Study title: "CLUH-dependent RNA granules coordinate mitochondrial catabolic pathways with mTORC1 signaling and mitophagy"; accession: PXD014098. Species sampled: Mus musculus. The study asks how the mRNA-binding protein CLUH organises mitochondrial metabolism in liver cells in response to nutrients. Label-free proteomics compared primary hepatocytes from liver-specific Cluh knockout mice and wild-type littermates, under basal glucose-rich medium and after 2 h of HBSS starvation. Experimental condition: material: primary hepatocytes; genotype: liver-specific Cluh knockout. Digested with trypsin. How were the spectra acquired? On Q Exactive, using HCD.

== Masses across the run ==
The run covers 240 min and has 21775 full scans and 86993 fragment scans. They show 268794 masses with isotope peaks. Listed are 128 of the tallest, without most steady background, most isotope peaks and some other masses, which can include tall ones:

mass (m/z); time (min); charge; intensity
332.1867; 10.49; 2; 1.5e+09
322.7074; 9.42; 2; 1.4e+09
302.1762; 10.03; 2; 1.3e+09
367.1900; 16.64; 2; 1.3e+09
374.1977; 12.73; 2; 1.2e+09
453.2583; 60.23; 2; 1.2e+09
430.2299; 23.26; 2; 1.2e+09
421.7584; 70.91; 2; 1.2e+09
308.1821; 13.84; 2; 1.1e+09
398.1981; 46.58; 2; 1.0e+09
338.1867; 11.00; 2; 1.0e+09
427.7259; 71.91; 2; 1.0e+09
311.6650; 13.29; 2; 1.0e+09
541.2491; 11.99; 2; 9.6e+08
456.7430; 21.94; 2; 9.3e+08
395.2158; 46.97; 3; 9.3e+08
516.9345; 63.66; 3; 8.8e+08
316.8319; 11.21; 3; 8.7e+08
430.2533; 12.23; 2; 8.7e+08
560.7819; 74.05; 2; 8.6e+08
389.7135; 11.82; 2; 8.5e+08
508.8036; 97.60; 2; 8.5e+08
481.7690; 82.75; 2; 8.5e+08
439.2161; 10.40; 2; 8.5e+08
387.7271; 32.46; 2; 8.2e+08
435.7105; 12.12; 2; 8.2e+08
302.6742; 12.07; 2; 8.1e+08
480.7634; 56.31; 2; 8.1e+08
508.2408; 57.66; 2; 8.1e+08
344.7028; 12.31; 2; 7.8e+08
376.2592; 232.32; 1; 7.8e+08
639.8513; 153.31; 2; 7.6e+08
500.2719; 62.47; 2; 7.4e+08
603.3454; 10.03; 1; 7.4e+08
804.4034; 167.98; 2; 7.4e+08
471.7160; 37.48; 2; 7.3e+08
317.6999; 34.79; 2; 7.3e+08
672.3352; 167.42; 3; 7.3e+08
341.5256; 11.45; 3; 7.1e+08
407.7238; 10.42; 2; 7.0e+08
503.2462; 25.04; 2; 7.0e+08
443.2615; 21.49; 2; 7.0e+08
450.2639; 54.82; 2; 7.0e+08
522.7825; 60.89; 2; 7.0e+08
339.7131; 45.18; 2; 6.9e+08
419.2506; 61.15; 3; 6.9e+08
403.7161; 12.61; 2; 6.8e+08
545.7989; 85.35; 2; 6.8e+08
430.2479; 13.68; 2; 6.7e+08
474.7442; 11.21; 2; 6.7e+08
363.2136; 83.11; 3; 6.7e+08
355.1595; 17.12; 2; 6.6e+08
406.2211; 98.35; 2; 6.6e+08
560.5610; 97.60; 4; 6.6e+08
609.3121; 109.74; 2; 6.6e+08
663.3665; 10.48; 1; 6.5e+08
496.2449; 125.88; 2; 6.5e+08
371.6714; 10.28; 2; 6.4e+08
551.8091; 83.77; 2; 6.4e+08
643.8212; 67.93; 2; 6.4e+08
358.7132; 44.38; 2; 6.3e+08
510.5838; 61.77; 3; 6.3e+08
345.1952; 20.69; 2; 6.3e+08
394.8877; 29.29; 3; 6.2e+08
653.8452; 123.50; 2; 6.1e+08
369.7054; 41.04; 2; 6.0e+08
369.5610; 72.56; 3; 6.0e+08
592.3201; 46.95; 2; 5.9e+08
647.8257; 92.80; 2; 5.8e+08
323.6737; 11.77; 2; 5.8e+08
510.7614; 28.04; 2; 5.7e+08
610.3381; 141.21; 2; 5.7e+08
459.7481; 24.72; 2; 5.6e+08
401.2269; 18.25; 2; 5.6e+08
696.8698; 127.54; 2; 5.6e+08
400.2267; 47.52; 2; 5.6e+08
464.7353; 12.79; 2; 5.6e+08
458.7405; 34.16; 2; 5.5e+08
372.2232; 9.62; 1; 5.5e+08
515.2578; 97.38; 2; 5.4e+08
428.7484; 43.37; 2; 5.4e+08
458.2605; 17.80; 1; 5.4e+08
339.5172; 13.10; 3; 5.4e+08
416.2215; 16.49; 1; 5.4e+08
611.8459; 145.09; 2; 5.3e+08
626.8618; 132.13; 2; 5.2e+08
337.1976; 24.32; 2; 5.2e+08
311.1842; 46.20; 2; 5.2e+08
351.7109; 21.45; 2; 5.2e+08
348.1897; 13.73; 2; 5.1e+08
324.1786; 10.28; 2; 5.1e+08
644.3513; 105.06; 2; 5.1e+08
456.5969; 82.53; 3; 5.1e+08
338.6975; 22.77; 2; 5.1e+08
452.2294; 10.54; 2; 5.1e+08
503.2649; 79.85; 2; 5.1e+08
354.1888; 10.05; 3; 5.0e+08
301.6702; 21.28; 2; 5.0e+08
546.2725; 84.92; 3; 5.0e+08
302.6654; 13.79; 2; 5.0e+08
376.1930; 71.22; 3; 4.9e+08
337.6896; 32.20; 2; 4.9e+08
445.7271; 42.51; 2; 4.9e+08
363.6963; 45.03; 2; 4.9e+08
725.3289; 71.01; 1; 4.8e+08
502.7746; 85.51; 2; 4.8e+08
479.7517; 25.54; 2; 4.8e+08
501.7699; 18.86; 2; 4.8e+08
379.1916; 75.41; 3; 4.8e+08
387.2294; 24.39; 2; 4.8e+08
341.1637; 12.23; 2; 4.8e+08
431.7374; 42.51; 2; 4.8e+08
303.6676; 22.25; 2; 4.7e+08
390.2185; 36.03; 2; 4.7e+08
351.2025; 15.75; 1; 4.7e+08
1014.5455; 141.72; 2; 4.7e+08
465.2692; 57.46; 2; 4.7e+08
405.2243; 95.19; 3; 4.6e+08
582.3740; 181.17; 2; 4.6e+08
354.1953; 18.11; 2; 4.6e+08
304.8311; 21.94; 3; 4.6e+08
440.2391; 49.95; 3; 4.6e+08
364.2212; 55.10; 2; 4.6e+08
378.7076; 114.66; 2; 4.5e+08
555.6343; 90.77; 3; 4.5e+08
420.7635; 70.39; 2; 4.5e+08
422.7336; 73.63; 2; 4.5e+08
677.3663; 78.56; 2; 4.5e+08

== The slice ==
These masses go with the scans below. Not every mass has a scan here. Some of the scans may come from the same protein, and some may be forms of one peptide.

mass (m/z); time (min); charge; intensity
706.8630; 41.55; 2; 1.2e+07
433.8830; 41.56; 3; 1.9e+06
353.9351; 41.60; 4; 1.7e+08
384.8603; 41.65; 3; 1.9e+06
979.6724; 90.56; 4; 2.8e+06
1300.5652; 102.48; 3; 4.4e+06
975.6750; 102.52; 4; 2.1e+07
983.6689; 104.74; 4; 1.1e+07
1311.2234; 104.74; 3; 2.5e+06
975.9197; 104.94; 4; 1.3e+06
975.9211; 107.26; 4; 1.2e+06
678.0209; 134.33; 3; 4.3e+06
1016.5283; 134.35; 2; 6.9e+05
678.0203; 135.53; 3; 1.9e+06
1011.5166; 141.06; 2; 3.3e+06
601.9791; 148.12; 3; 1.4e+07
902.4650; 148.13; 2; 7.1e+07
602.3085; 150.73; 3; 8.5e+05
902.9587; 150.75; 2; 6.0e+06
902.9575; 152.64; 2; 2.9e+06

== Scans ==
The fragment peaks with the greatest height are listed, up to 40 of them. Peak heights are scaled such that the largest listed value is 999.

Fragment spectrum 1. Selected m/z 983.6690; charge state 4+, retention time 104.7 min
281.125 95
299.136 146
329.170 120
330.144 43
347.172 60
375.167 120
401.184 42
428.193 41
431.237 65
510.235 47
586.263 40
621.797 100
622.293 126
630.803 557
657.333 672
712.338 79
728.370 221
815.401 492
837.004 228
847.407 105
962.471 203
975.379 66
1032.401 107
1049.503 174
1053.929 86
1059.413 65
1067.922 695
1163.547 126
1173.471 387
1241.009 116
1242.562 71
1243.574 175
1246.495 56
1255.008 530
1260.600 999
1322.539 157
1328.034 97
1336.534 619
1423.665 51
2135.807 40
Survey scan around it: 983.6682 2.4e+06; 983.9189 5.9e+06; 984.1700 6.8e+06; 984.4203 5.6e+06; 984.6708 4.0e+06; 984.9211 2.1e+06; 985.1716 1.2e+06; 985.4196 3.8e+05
Annotation:
m/z 431.237: y3 +QQR
m/z 657.333: y5 +PE
m/z 329.170: y5^2
m/z 728.370: y6 +A
m/z 815.401: y7 +S
m/z 962.471: y8 +F
m/z 1049.503: y9 +S
m/z 1163.547: y10 +N
m/z 1260.600: y11 +P
m/z 630.803: y11^2
m/z 1423.665: y12 +Y
m/z 712.338: y12^2
m/z 847.407: b7
m/z 1067.922: b19^2
m/z 1173.471: b21^2 +PN
m/z 1255.008: b22^2 +Y
m/z 837.004: b22^3
m/z 1336.534: b23^2 +Y
m/z 1243.574: y11-NH3
m/z 621.797: y11-H2O^2
m/z 622.293: y11-NH3^2
m/z 1059.413: b19-NH3^2
m/z 1246.495: b22-NH3^2
m/z 1328.034: b23-NH3^2
m/z 281.125: int PNS-H2O
m/z 299.136: int PNS
m/z 375.167: int PNY
Proposed peptide: VANYQRDGPM(ox)C(cam)M(ox)HDNQGGAPNYYPNSFSAPEQQR - high

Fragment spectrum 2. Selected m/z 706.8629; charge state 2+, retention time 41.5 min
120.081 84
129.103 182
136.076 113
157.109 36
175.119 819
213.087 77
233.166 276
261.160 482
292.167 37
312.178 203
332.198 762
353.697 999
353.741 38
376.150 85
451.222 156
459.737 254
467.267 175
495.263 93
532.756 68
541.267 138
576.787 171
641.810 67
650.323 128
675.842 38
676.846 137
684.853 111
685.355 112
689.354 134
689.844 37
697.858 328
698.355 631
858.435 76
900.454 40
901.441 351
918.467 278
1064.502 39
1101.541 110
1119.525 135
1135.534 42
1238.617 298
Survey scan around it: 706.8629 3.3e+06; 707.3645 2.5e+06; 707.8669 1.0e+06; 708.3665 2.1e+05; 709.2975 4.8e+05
Annotation:
m/z 175.119: y1 +R
m/z 312.178: y2 +H
m/z 353.697: y5^2 +THR
m/z 918.467: y7 +PD
m/z 459.737: y7^2
m/z 541.267: y8^2 +Y
m/z 576.787: y9^2 +A
m/z 650.323: y10^2 +F
m/z 261.160: b2 +LF
m/z 332.198: b3 +A
m/z 495.263: b4 +Y
m/z 1101.541: b9
m/z 1238.617: b10 +H
m/z 157.109: y1-H2O
m/z 689.354: y5-NH3
m/z 900.454: y7-H2O
m/z 901.441: y7-NH3
m/z 451.222: y7-NH3^2
m/z 1064.502: y8-NH3
m/z 532.756: y8-NH3^2
m/z 1135.534: y9-NH3
m/z 641.810: y10-NH3^2
m/z 233.166: a2
m/z 467.267: a4
m/z 697.858: parent-H2O^2
m/z 698.355: parent-NH3^2
m/z 213.087: int PD
m/z 376.150: int YPD
m/z 120.081: F immonium
m/z 136.076: Y immonium
Proposed peptide: LFAYPDTHRHR - very high

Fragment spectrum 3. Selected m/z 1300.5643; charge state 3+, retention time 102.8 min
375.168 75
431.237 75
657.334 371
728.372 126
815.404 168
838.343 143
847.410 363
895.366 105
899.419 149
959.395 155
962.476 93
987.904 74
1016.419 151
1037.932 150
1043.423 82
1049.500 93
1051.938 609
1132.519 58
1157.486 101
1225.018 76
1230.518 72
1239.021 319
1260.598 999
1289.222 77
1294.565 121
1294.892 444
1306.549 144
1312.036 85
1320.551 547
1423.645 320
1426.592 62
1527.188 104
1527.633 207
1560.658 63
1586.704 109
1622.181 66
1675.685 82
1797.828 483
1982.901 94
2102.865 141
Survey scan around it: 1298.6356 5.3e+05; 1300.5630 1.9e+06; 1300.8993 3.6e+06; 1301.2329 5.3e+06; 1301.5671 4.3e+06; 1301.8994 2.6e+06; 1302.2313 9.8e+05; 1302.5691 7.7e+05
Against scan 1, the neutral mass is about 31.98 Da lighter. Shared peaks include scan 1's b7, y3, y5, y6, y7, y8, y9 and y11. Shifted by that mass, divided by the ion's charge: that scan's b19^2 to 1051.938, b21^2 to 1157.486, b22^2 to 1239.021, b23^2 to 1320.551.
Annotation:
m/z 431.237: y3 +QQR
m/z 657.334: y5 +PE
m/z 728.372: y6 +A
m/z 815.404: y7 +S
m/z 962.476: y8 +F
m/z 1049.500: y9 +S
m/z 1260.598: y11 +PN
m/z 1797.828: y15
m/z 899.419: y15^2
m/z 1982.901: y18 +GGA
m/z 847.410: b7
m/z 1132.519: b10 +GPM
m/z 1560.658: b13 +C(cam)MH
m/z 1675.685: b14 +D
m/z 838.343: b14^2
m/z 895.366: b15^2 +N
m/z 959.395: b16^2 +Q
m/z 987.904: b17^2 +G
m/z 1016.419: b18^2 +G
m/z 2102.865: b19 +A
m/z 1051.938: b19^2
m/z 1157.486: b21^2 +PN
m/z 1239.021: b22^2 +Y
m/z 1320.551: b23^2 +Y
m/z 1622.181: b29^2
m/z 1043.423: b19-NH3^2
m/z 1312.036: b23-NH3^2
m/z 1294.565: parent-H2O^3
m/z 1294.892: parent-NH3^3
m/z 375.168: int PNY
Proposed peptide: VANYQRDGPMC(cam)MHDNQGGAPNYYPNSFSAPEQQR - very high

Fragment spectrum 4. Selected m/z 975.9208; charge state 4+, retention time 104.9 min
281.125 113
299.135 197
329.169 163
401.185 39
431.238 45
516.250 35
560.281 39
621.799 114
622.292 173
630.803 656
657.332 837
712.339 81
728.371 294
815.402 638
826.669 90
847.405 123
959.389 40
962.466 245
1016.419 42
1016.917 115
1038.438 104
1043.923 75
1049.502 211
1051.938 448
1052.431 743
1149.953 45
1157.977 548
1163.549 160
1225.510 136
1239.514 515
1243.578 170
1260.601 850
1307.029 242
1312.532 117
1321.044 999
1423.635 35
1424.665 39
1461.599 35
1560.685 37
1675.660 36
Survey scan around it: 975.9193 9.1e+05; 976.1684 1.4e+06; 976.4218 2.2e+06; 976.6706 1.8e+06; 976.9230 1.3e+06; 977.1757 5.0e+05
Against scan 3, this peptide measures about 0.98 Da heavier. Shared peaks include scan 3's b19^2, y3, y5, y6, y7, y8, y9 and y11. Moved by the same mass, divided by the ion's charge: scan 3's b21^2 to 1157.977, b22^2 to 1239.514, b23^2 to 1321.044.
Annotation:
m/z 431.238: y3 +QQR
m/z 560.281: y4 +E
m/z 657.332: y5 +P
m/z 329.169: y5^2
m/z 728.371: y6 +A
m/z 815.402: y7 +S
m/z 962.466: y8 +F
m/z 1049.502: y9 +S
m/z 1163.549: y10 +N
m/z 1260.601: y11 +P
m/z 630.803: y11^2
m/z 712.339: y12^2 +Y
m/z 847.405: b7
m/z 1675.660: b14
m/z 959.389: b16^2 +NQ
m/z 1016.419: b18^2 +GG
m/z 1051.938: b19^2 +A
m/z 1157.977: b21^2 +PN(deam)
m/z 1239.514: b22^2 +Y
m/z 826.669: b22^3
m/z 1321.044: b23^2 +Y
m/z 516.250: y9-H2O^2
m/z 1243.578: y11-NH3
m/z 621.799: y11-H2O^2
m/z 622.292: y11-NH3^2
m/z 1312.532: b23-NH3^2
m/z 1461.599: b26-NH3^2
m/z 281.125: int PNS-H2O
m/z 299.135: int PNS
m/z 1052.431: b19^2 iso1
Proposed peptide: VANYQRDGPMC(cam)MHDNQGGAPN(deam)YYPNSFSAPEQQR - moderate; alternatively VANYQRDGPMC(cam)MHDN(deam)QGGAPNYYPNSFSAPEQQR - very low; alternatively VANYQRDGPMC(cam)MHDNQ(deam)GGAPNYYPNSFSAPEQQR - very low
The fragments leave the site open.

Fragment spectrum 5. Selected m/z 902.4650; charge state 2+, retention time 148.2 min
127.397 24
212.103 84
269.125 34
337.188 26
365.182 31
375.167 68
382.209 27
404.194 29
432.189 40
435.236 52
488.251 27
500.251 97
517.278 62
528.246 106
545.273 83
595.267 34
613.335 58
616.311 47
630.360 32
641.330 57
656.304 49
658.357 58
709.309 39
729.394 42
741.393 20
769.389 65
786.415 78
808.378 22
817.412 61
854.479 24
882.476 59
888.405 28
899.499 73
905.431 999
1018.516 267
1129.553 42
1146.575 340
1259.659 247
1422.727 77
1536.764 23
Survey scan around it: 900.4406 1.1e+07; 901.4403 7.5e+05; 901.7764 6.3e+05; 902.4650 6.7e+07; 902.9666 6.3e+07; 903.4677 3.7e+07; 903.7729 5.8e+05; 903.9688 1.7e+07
Annotation:
m/z 435.236: y3 +PYR
m/z 595.267: y4 +C(cam)
m/z 709.309: y5 +N
m/z 808.378: y6 +V
m/z 905.431: y7 +P
m/z 1018.516: y8 +I
m/z 1146.575: y9 +Q
m/z 1259.659: y10 +L
m/z 1422.727: y11 +Y
m/z 1536.764: y12 +N
m/z 817.412: y13^2 +P
m/z 382.209: b4
m/z 545.273: b5 +Y
m/z 658.357: b6 +L
m/z 786.415: b7 +Q
m/z 899.499: b8 +I
m/z 888.405: y7-NH3
m/z 1129.553: y9-NH3
m/z 365.182: b4-NH3
m/z 528.246: b5-NH3
m/z 641.330: b6-NH3
m/z 769.389: b7-NH3
m/z 882.476: b8-NH3
m/z 517.278: a5
m/z 630.360: a6
m/z 212.103: int PN
m/z 269.125: int GPN
m/z 375.167: int PNY
m/z 432.189: int GPNY
m/z 488.251: int PNYL
m/z 616.311: int PNYLQ
m/z 729.394: int PNYLQI
Proposed peptide: LGPNYLQIPVNC(cam)PYR - very high

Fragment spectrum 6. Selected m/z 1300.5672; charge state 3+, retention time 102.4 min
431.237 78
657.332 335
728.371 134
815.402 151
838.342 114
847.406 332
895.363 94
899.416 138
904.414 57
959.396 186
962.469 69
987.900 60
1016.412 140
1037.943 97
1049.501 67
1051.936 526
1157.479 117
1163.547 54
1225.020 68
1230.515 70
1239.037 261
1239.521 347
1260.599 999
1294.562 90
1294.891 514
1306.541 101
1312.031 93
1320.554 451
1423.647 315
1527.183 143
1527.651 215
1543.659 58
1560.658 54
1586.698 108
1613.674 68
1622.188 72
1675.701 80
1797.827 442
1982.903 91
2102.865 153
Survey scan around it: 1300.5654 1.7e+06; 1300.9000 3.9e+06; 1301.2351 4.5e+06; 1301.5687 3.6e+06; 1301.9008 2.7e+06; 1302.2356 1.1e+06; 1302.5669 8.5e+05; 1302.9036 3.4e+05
The same precursor as scan 3 and at about the same time. The peaks in common include that scan's y6, y7, y8, y9, y11, y15, y15^2 and y18.
Annotation:
m/z 431.237: y3 +QQR
m/z 657.332: y5 +PE
m/z 728.371: y6 +A
m/z 815.402: y7 +S
m/z 962.469: y8 +F
m/z 1049.501: y9 +S
m/z 1163.547: y10 +N
m/z 1260.599: y11 +P
m/z 1423.647: y12 +Y
m/z 1797.827: y15 +PNY
m/z 899.416: y15^2
m/z 1982.903: y18 +GGA
m/z 847.406: b7
m/z 1560.658: b13
m/z 1675.701: b14 +D
m/z 838.342: b14^2
m/z 895.363: b15^2 +N
m/z 959.396: b16^2 +Q
m/z 987.900: b17^2 +G
m/z 1016.412: b18^2 +G
m/z 2102.865: b19 +A
m/z 1051.936: b19^2
m/z 1157.479: b21^2 +PN
m/z 1320.554: b23^2 +YY
m/z 1622.188: b29^2
m/z 1230.515: b22-NH3^2
m/z 1312.031: b23-NH3^2
m/z 1613.674: b29-NH3^2
m/z 1294.562: parent-H2O^3
m/z 1294.891: parent-NH3^3
Proposed peptide: VANYQRDGPMC(cam)MHDNQGGAPNYYPNSFSAPEQQR - very high

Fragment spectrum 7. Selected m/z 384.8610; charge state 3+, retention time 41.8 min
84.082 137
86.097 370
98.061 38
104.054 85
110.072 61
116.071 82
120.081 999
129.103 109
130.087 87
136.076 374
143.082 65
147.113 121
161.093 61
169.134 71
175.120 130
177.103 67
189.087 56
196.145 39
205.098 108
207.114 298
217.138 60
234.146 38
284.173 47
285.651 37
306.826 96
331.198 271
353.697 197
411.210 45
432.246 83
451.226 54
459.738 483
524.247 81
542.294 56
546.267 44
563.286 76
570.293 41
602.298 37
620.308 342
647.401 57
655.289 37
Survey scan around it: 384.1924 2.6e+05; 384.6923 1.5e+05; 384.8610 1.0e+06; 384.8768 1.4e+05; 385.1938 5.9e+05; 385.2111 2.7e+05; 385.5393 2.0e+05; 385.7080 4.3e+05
Relative to scan 2, the neutral mass is about 260.15 Da lighter. Shared peaks include scan 2's y1, y5^2 and y7^2.
Annotation:
m/z 175.120: y1 +R
m/z 353.697: y5^2
m/z 411.210: y6^2 +D
m/z 459.738: y7^2 +P
m/z 306.826: y7^3
m/z 451.226: y7-NH3^2
m/z 207.114: a2
m/z 110.072: H immonium
m/z 136.076: Y immonium
Proposed peptide: AYPDTHRHR - very high

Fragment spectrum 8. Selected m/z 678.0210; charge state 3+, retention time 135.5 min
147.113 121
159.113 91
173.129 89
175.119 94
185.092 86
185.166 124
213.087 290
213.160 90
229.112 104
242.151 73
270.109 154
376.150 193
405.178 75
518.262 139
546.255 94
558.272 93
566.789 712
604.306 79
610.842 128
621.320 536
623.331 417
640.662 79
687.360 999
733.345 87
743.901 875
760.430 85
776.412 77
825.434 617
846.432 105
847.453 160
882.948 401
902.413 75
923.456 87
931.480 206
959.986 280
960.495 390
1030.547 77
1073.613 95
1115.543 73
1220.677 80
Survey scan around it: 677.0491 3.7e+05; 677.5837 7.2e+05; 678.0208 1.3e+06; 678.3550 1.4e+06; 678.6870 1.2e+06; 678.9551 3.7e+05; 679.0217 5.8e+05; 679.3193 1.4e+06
Annotation:
m/z 175.119: y1 +R
m/z 518.262: y8^2
m/z 566.789: y9^2 +P
m/z 623.331: y10^2 +I
m/z 687.360: y11^2 +Q
m/z 743.901: y12^2 +L
m/z 825.434: y13^2 +Y
m/z 882.948: y14^2 +N(deam)
m/z 931.480: y15^2 +P
m/z 621.320: y15^3
m/z 959.986: y16^2 +G
m/z 546.255: b5
m/z 1115.543: y9-NH3
m/z 558.272: y9-NH3^2
m/z 185.092: int PN(deam)-CO
m/z 213.087: int PN(deam)
m/z 242.151: int LQ
m/z 270.109: int GPN(deam)
m/z 376.150: int PN(deam)Y
m/z 960.495: y16^2 iso1
Proposed peptide: LGPN(deam)YLQIPVNC(cam)PYRAR - very high

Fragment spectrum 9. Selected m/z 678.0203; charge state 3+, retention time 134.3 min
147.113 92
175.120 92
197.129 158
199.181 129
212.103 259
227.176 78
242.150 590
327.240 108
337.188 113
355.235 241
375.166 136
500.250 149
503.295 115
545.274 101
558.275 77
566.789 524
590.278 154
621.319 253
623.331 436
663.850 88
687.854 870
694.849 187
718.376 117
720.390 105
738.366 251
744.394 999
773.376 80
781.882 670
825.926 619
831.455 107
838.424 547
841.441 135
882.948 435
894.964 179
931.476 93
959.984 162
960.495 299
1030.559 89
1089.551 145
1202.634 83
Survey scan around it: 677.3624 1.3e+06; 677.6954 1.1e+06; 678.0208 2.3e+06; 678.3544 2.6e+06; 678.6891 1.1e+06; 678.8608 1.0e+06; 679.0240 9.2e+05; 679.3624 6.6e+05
Same precursor as scan 8. A modification may sit on another residue here, which would move the fragments between the two sites. Recurring here: that scan's y1, y9^2, y10^2, y14^2, y15^2, y15^3 and y16^2.
Annotation:
m/z 175.120: y1 +R
m/z 566.789: y9^2
m/z 623.331: y10^2 +I
m/z 687.854: y11^2 +Q(deam)
m/z 744.394: y12^2 +L
m/z 825.926: y13^2 +Y
m/z 882.948: y14^2 +N
m/z 931.476: y15^2 +P
m/z 621.319: y15^3
m/z 959.984: y16^2 +G
m/z 545.274: b5
m/z 558.275: y9-NH3^2
m/z 197.129: int PV
m/z 212.103: int PN
m/z 375.166: int PNY
Proposed peptide: LGPNYLQ(deam)IPVNC(cam)PYRAR - very high

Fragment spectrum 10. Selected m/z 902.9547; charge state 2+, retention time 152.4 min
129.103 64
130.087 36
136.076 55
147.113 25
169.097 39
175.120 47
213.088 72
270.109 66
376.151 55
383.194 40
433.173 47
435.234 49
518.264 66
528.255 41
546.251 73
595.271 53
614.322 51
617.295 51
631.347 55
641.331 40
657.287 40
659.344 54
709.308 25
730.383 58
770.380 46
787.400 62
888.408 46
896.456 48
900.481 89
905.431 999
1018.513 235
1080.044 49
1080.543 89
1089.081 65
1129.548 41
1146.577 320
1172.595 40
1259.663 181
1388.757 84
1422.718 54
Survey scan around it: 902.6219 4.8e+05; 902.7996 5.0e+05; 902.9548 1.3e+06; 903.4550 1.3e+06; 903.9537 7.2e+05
Relative to scan 5, the neutral mass is about 0.98 Da heavier. Recurring here: that scan's y3, y4, y5, y7, y8, y9, y10 and y11. Moved by the same mass: that scan's b4 to 383.194, b5 to 546.251, b6 to 659.344, b7 to 787.400, b8 to 900.481.
Annotation:
m/z 175.120: y1 +R
m/z 435.234: y3 +PY
m/z 595.271: y4 +C(cam)
m/z 709.308: y5 +N
m/z 905.431: y7 +PV
m/z 1018.513: y8 +I
m/z 1146.577: y9 +Q
m/z 1259.663: y10 +L
m/z 1422.718: y11 +Y
m/z 383.194: b4
m/z 546.251: b5 +Y
m/z 659.344: b6 +L
m/z 787.400: b7 +Q
m/z 900.481: b8 +I
m/z 888.408: y7-NH3
m/z 1129.548: y9-NH3
m/z 528.255: b5-H2O
m/z 641.331: b6-H2O
m/z 770.380: b7-NH3
m/z 518.264: a5
m/z 631.347: a6
m/z 213.088: int PN(deam)
m/z 270.109: int GPN(deam)
m/z 376.151: int PN(deam)Y
m/z 433.173: int GPN(deam)Y
m/z 617.295: int PN(deam)YLQ
m/z 730.383: int PN(deam)YLQI
m/z 136.076: Y immonium
Proposed peptide: LGPN(deam)YLQIPVNC(cam)PYR - high

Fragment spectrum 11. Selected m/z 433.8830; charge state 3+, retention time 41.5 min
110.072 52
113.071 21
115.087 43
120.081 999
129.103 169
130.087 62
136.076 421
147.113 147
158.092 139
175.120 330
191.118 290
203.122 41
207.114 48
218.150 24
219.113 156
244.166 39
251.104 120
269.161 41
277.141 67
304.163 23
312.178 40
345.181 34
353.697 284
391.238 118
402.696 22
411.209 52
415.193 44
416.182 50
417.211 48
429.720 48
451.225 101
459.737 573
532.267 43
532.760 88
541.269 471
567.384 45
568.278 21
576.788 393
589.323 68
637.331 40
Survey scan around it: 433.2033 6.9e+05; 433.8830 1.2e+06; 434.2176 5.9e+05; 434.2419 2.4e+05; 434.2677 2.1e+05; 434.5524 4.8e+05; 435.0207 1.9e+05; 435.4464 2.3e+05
Compared with scan 2, the neutral mass is about 113.08 Da lighter. The two peak together, so the shorter may have broken off the longer in the ion source. Recurring here: scan 2's y1, y2, y5^2, y7^2, y8^2 and y9^2. Shifted by that mass: that scan's b3 to 219.113 (b2 here).
Annotation:
m/z 175.120: y1 +R
m/z 312.178: y2 +H
m/z 353.697: y5^2 +THR
m/z 411.209: y6^2 +D
m/z 459.737: y7^2 +P
m/z 541.269: y8^2 +Y
m/z 576.788: y9^2 +A
m/z 219.113: b2 +FA
m/z 158.092: y1-NH3
m/z 345.181: y5-NH3^2
m/z 402.696: y6-NH3^2
m/z 451.225: y7-NH3^2
m/z 532.267: y8-H2O^2
m/z 532.760: y8-NH3^2
m/z 568.278: y9-NH3^2
m/z 191.118: a2
m/z 110.072: H immonium
m/z 120.081: F immonium
m/z 136.076: Y immonium
Proposed peptide: FAYPDTHRHR - very high

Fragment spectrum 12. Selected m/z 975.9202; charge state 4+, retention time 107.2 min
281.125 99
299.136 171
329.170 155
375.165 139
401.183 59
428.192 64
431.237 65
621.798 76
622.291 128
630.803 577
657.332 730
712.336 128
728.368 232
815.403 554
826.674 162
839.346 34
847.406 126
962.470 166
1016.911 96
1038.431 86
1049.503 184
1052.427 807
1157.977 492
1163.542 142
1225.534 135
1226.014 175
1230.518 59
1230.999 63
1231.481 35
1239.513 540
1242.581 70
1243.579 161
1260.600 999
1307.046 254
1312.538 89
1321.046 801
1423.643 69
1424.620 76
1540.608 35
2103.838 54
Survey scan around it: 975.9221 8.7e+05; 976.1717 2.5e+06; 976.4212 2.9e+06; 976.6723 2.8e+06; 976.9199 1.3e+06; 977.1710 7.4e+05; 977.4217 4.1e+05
Annotation:
m/z 431.237: y3 +QQR
m/z 657.332: y5 +PE
m/z 329.170: y5^2
m/z 728.368: y6 +A
m/z 815.403: y7 +S
m/z 962.470: y8 +F
m/z 1049.503: y9 +S
m/z 1163.542: y10 +N
m/z 1260.600: y11 +P
m/z 630.803: y11^2
m/z 712.336: y12^2 +Y
m/z 847.406: b7
m/z 1016.911: b18^2
m/z 2103.838: b19 +A
m/z 1052.427: b19^2
m/z 1157.977: b21^2 +PN
m/z 1239.513: b22^2 +Y
m/z 826.674: b22^3
m/z 1321.046: b23^2 +Y
m/z 1242.581: y11-H2O
m/z 1243.579: y11-NH3
m/z 621.798: y11-H2O^2
m/z 622.291: y11-NH3^2
m/z 1230.999: b22-NH3^2
m/z 281.125: int PNS-H2O
m/z 299.136: int PNS
m/z 375.165: int PNY
Proposed peptide: VANYQRDGPMC(cam)MHDN(deam)QGGAPNYYPNSFSAPEQQR - low; alternatively VANYQRDGPMC(cam)MHDNQ(deam)GGAPNYYPNSFSAPEQQR - low
The fragments leave the site open.

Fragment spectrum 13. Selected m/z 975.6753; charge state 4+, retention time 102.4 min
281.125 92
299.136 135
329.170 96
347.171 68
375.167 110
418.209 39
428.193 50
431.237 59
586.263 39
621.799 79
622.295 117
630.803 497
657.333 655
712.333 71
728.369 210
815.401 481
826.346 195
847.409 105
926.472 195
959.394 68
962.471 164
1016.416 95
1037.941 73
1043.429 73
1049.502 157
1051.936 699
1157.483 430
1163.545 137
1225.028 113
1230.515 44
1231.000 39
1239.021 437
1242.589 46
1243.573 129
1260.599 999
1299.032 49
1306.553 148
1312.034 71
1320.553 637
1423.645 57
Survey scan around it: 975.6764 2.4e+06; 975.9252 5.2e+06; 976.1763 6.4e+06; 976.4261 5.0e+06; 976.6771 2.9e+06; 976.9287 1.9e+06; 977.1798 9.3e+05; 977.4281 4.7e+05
Same neutral mass as scan 3, in a different charge state and at about the same time. Recurring here: that scan's b23^2, y3, y5, y6, y7, y8, y9 and y11.
Annotation:
m/z 431.237: y3 +QQR
m/z 657.333: y5 +PE
m/z 329.170: y5^2
m/z 728.369: y6 +A
m/z 815.401: y7 +S
m/z 962.471: y8 +F
m/z 1049.502: y9 +S
m/z 1163.545: y10 +N
m/z 1260.599: y11 +P
m/z 630.803: y11^2
m/z 712.333: y12^2 +Y
m/z 847.409: b7
m/z 959.394: b16^2
m/z 1016.416: b18^2 +GG
m/z 1051.936: b19^2 +A
m/z 1157.483: b21^2 +PN
m/z 1239.021: b22^2 +Y
m/z 826.346: b22^3
m/z 1320.553: b23^2 +Y
m/z 1242.589: y11-H2O
m/z 1243.573: y11-NH3
m/z 621.799: y11-H2O^2
m/z 622.295: y11-NH3^2
m/z 1043.429: b19-NH3^2
m/z 1312.034: b23-NH3^2
m/z 281.125: int PNS-H2O
m/z 299.136: int PNS
m/z 375.167: int PNY
Proposed peptide: VANYQRDGPMC(cam)MHDNQGGAPNYYPNSFSAPEQQR - high

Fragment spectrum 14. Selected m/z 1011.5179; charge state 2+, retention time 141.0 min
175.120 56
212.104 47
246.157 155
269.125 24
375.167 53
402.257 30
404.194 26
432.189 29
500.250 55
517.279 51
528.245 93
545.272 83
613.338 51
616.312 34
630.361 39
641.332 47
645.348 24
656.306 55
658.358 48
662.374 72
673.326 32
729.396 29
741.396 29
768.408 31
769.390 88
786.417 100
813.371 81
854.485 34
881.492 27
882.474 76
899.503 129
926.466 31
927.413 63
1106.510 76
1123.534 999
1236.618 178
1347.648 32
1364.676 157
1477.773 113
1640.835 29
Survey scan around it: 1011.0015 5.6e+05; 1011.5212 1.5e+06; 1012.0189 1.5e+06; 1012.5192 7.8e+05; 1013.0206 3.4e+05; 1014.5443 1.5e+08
Compared with scan 9, this peptide measures about 10.02 Da lighter. Recurring here: scan 9's b5 and y1. Shifted by that mass, divided by the ion's charge: scan 9's y15^2 to 926.466.
Annotation:
m/z 175.120: y1 +R
m/z 246.157: y2 +A
m/z 402.257: y3 +R
m/z 662.374: y5 +PY
m/z 813.371: y6 +C(triox)
m/z 927.413: y7 +N
m/z 1123.534: y9 +PV
m/z 1236.618: y10 +I
m/z 1364.676: y11 +Q
m/z 1477.773: y12 +L
m/z 1640.835: y13 +Y
m/z 926.466: y15^2 +PN
m/z 545.272: b5
m/z 658.358: b6 +L
m/z 786.417: b7 +Q
m/z 899.503: b8 +I
m/z 645.348: y5-NH3
m/z 1106.510: y9-NH3
m/z 1347.648: y11-NH3
m/z 528.245: b5-NH3
m/z 641.332: b6-NH3
m/z 768.408: b7-H2O
m/z 769.390: b7-NH3
m/z 881.492: b8-H2O
m/z 882.474: b8-NH3
m/z 517.279: a5
m/z 630.361: a6
m/z 212.104: int PN
m/z 269.125: int GPN
m/z 375.167: int PNY
m/z 432.189: int GPNY
m/z 616.312: int PNYLQ
m/z 729.396: int PNYLQI
Proposed peptide: LGPNYLQIPVNC(triox)PYRAR - high

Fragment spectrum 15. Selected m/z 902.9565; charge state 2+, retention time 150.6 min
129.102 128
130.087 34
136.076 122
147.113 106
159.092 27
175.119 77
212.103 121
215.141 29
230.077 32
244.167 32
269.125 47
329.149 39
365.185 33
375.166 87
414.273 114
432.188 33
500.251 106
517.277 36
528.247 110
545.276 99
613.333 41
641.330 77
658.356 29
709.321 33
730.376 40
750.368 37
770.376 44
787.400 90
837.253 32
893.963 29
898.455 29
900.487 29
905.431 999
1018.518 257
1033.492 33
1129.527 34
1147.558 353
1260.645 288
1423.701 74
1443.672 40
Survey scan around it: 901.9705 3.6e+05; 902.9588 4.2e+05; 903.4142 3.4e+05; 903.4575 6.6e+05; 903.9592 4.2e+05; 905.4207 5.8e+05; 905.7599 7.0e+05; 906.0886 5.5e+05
The same precursor as scan 10, but 2 min earlier. A modification may sit on another residue here, which would move the fragments between the two sites. Recurring here: scan 10's b7, b8, y1, y7 and y8.
Annotation:
m/z 175.119: y1 +R
m/z 905.431: y7
m/z 1018.518: y8 +I
m/z 1147.558: y9 +Q(deam)
m/z 1260.645: y10 +L
m/z 1423.701: y11 +Y
m/z 545.276: b5
m/z 658.356: b6 +L
m/z 787.400: b7 +Q(deam)
m/z 900.487: b8 +I
m/z 365.185: b4-NH3
m/z 528.247: b5-NH3
m/z 641.330: b6-NH3
m/z 770.376: b7-NH3
m/z 517.277: a5
m/z 893.963: parent-H2O^2
m/z 212.103: int PN
m/z 269.125: int GPN
m/z 375.166: int PNY
m/z 432.188: int GPNY
m/z 730.376: int PNYLQ(deam)I
m/z 136.076: Y immonium
Proposed peptide: LGPNYLQ(deam)IPVNC(cam)PYR - very high

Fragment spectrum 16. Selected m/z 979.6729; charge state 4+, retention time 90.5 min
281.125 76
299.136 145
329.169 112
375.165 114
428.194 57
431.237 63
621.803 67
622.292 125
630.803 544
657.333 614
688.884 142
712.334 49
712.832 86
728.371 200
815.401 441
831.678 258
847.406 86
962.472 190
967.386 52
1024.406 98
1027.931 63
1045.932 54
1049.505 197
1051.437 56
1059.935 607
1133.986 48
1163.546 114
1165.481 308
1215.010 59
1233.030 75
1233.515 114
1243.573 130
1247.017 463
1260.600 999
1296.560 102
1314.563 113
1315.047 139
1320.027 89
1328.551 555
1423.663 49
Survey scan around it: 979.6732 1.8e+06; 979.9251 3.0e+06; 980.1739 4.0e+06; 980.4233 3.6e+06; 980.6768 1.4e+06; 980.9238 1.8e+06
Compared with scan 1, the neutral mass is about 15.98 Da lighter. Recurring here: that scan's y7, y8, y9, y10, y11, y11^2, y12 and y12^2. Moved by the same mass, divided by the ion's charge: scan 1's b19^2 to 1059.935, b21^2 to 1165.481, b22^2 to 1247.017, b22^3 to 831.678, b23^2 to 1328.551.
Annotation:
m/z 431.237: y3 +QQR
m/z 657.333: y5 +PE
m/z 329.169: y5^2
m/z 728.371: y6 +A
m/z 815.401: y7 +S
m/z 962.472: y8 +F
m/z 1049.505: y9 +S
m/z 1163.546: y10 +N
m/z 1260.600: y11 +P
m/z 630.803: y11^2
m/z 1423.663: y12 +Y
m/z 712.334: y12^2
m/z 847.406: b7
m/z 967.386: b16^2
m/z 1024.406: b18^2 +GG
m/z 1059.935: b19^2 +A
m/z 1165.481: b21^2 +PN
m/z 1247.017: b22^2 +Y
m/z 831.678: b22^3
m/z 1328.551: b23^2 +Y
m/z 1243.573: y11-NH3
m/z 621.803: y11-H2O^2
m/z 622.292: y11-NH3^2
m/z 1320.027: b23-NH3^2
m/z 281.125: int PNS-H2O
m/z 299.136: int PNS
m/z 375.165: int PNY
Proposed peptide: VANYQRDGPM(ox)C(cam)MHDNQGGAPNYYPNSFSAPEQQR - low; alternatively VANYQRDGPMC(cam)M(ox)HDNQGGAPNYYPNSFSAPEQQR - low
The fragments leave the site open.

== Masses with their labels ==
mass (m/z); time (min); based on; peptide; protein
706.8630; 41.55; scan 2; LFAYPDTHRHR; Cat
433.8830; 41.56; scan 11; FAYPDTHRHR; Cat
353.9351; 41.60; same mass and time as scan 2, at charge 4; LFAYPDTHRHR; Cat
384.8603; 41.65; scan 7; AYPDTHRHR; Cat
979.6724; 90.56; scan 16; VANYQRDGPM(ox)C(cam)MHDNQGGAPNYYPNSFSAPEQQR (site uncertain); Cat
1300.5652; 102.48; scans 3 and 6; VANYQRDGPMC(cam)MHDNQGGAPNYYPNSFSAPEQQR; Cat
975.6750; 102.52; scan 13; VANYQRDGPMC(cam)MHDNQGGAPNYYPNSFSAPEQQR; Cat
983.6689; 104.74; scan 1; VANYQRDGPM(ox)C(cam)M(ox)HDNQGGAPNYYPNSFSAPEQQR; Cat
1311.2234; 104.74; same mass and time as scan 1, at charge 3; VANYQRDGPM(ox)C(cam)M(ox)HDNQGGAPNYYPNSFSAPEQQR; Cat
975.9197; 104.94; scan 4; VANYQRDGPMC(cam)MHDNQGGAPN(deam)YYPNSFSAPEQQR (site uncertain); Cat
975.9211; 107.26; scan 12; VANYQRDGPMC(cam)MHDN(deam)QGGAPNYYPNSFSAPEQQR (only a guess); Cat, if the peptide is right
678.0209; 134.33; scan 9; LGPNYLQ(deam)IPVNC(cam)PYRAR; Cat
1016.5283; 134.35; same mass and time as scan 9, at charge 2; LGPNYLQ(deam)IPVNC(cam)PYRAR; Cat
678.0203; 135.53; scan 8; LGPN(deam)YLQIPVNC(cam)PYRAR; Cat
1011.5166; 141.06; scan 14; LGPNYLQIPVNC(triox)PYRAR; Cat
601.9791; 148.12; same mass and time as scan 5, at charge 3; LGPNYLQIPVNC(cam)PYR; Cat
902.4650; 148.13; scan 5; LGPNYLQIPVNC(cam)PYR; Cat
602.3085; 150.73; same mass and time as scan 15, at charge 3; LGPNYLQ(deam)IPVNC(cam)PYR; Cat
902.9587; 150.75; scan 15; LGPNYLQ(deam)IPVNC(cam)PYR; Cat
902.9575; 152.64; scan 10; LGPN(deam)YLQIPVNC(cam)PYR; Cat

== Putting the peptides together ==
- Scans 1, 2, 3, 4, 5, 6, 7, 8, 9, 10, 11, 13, 14, 15 and 16: 6 peptides of Catalase (Cat, P24270). These scans cover residues 355-416 of its 527 residues. Scan 12 may belong here too.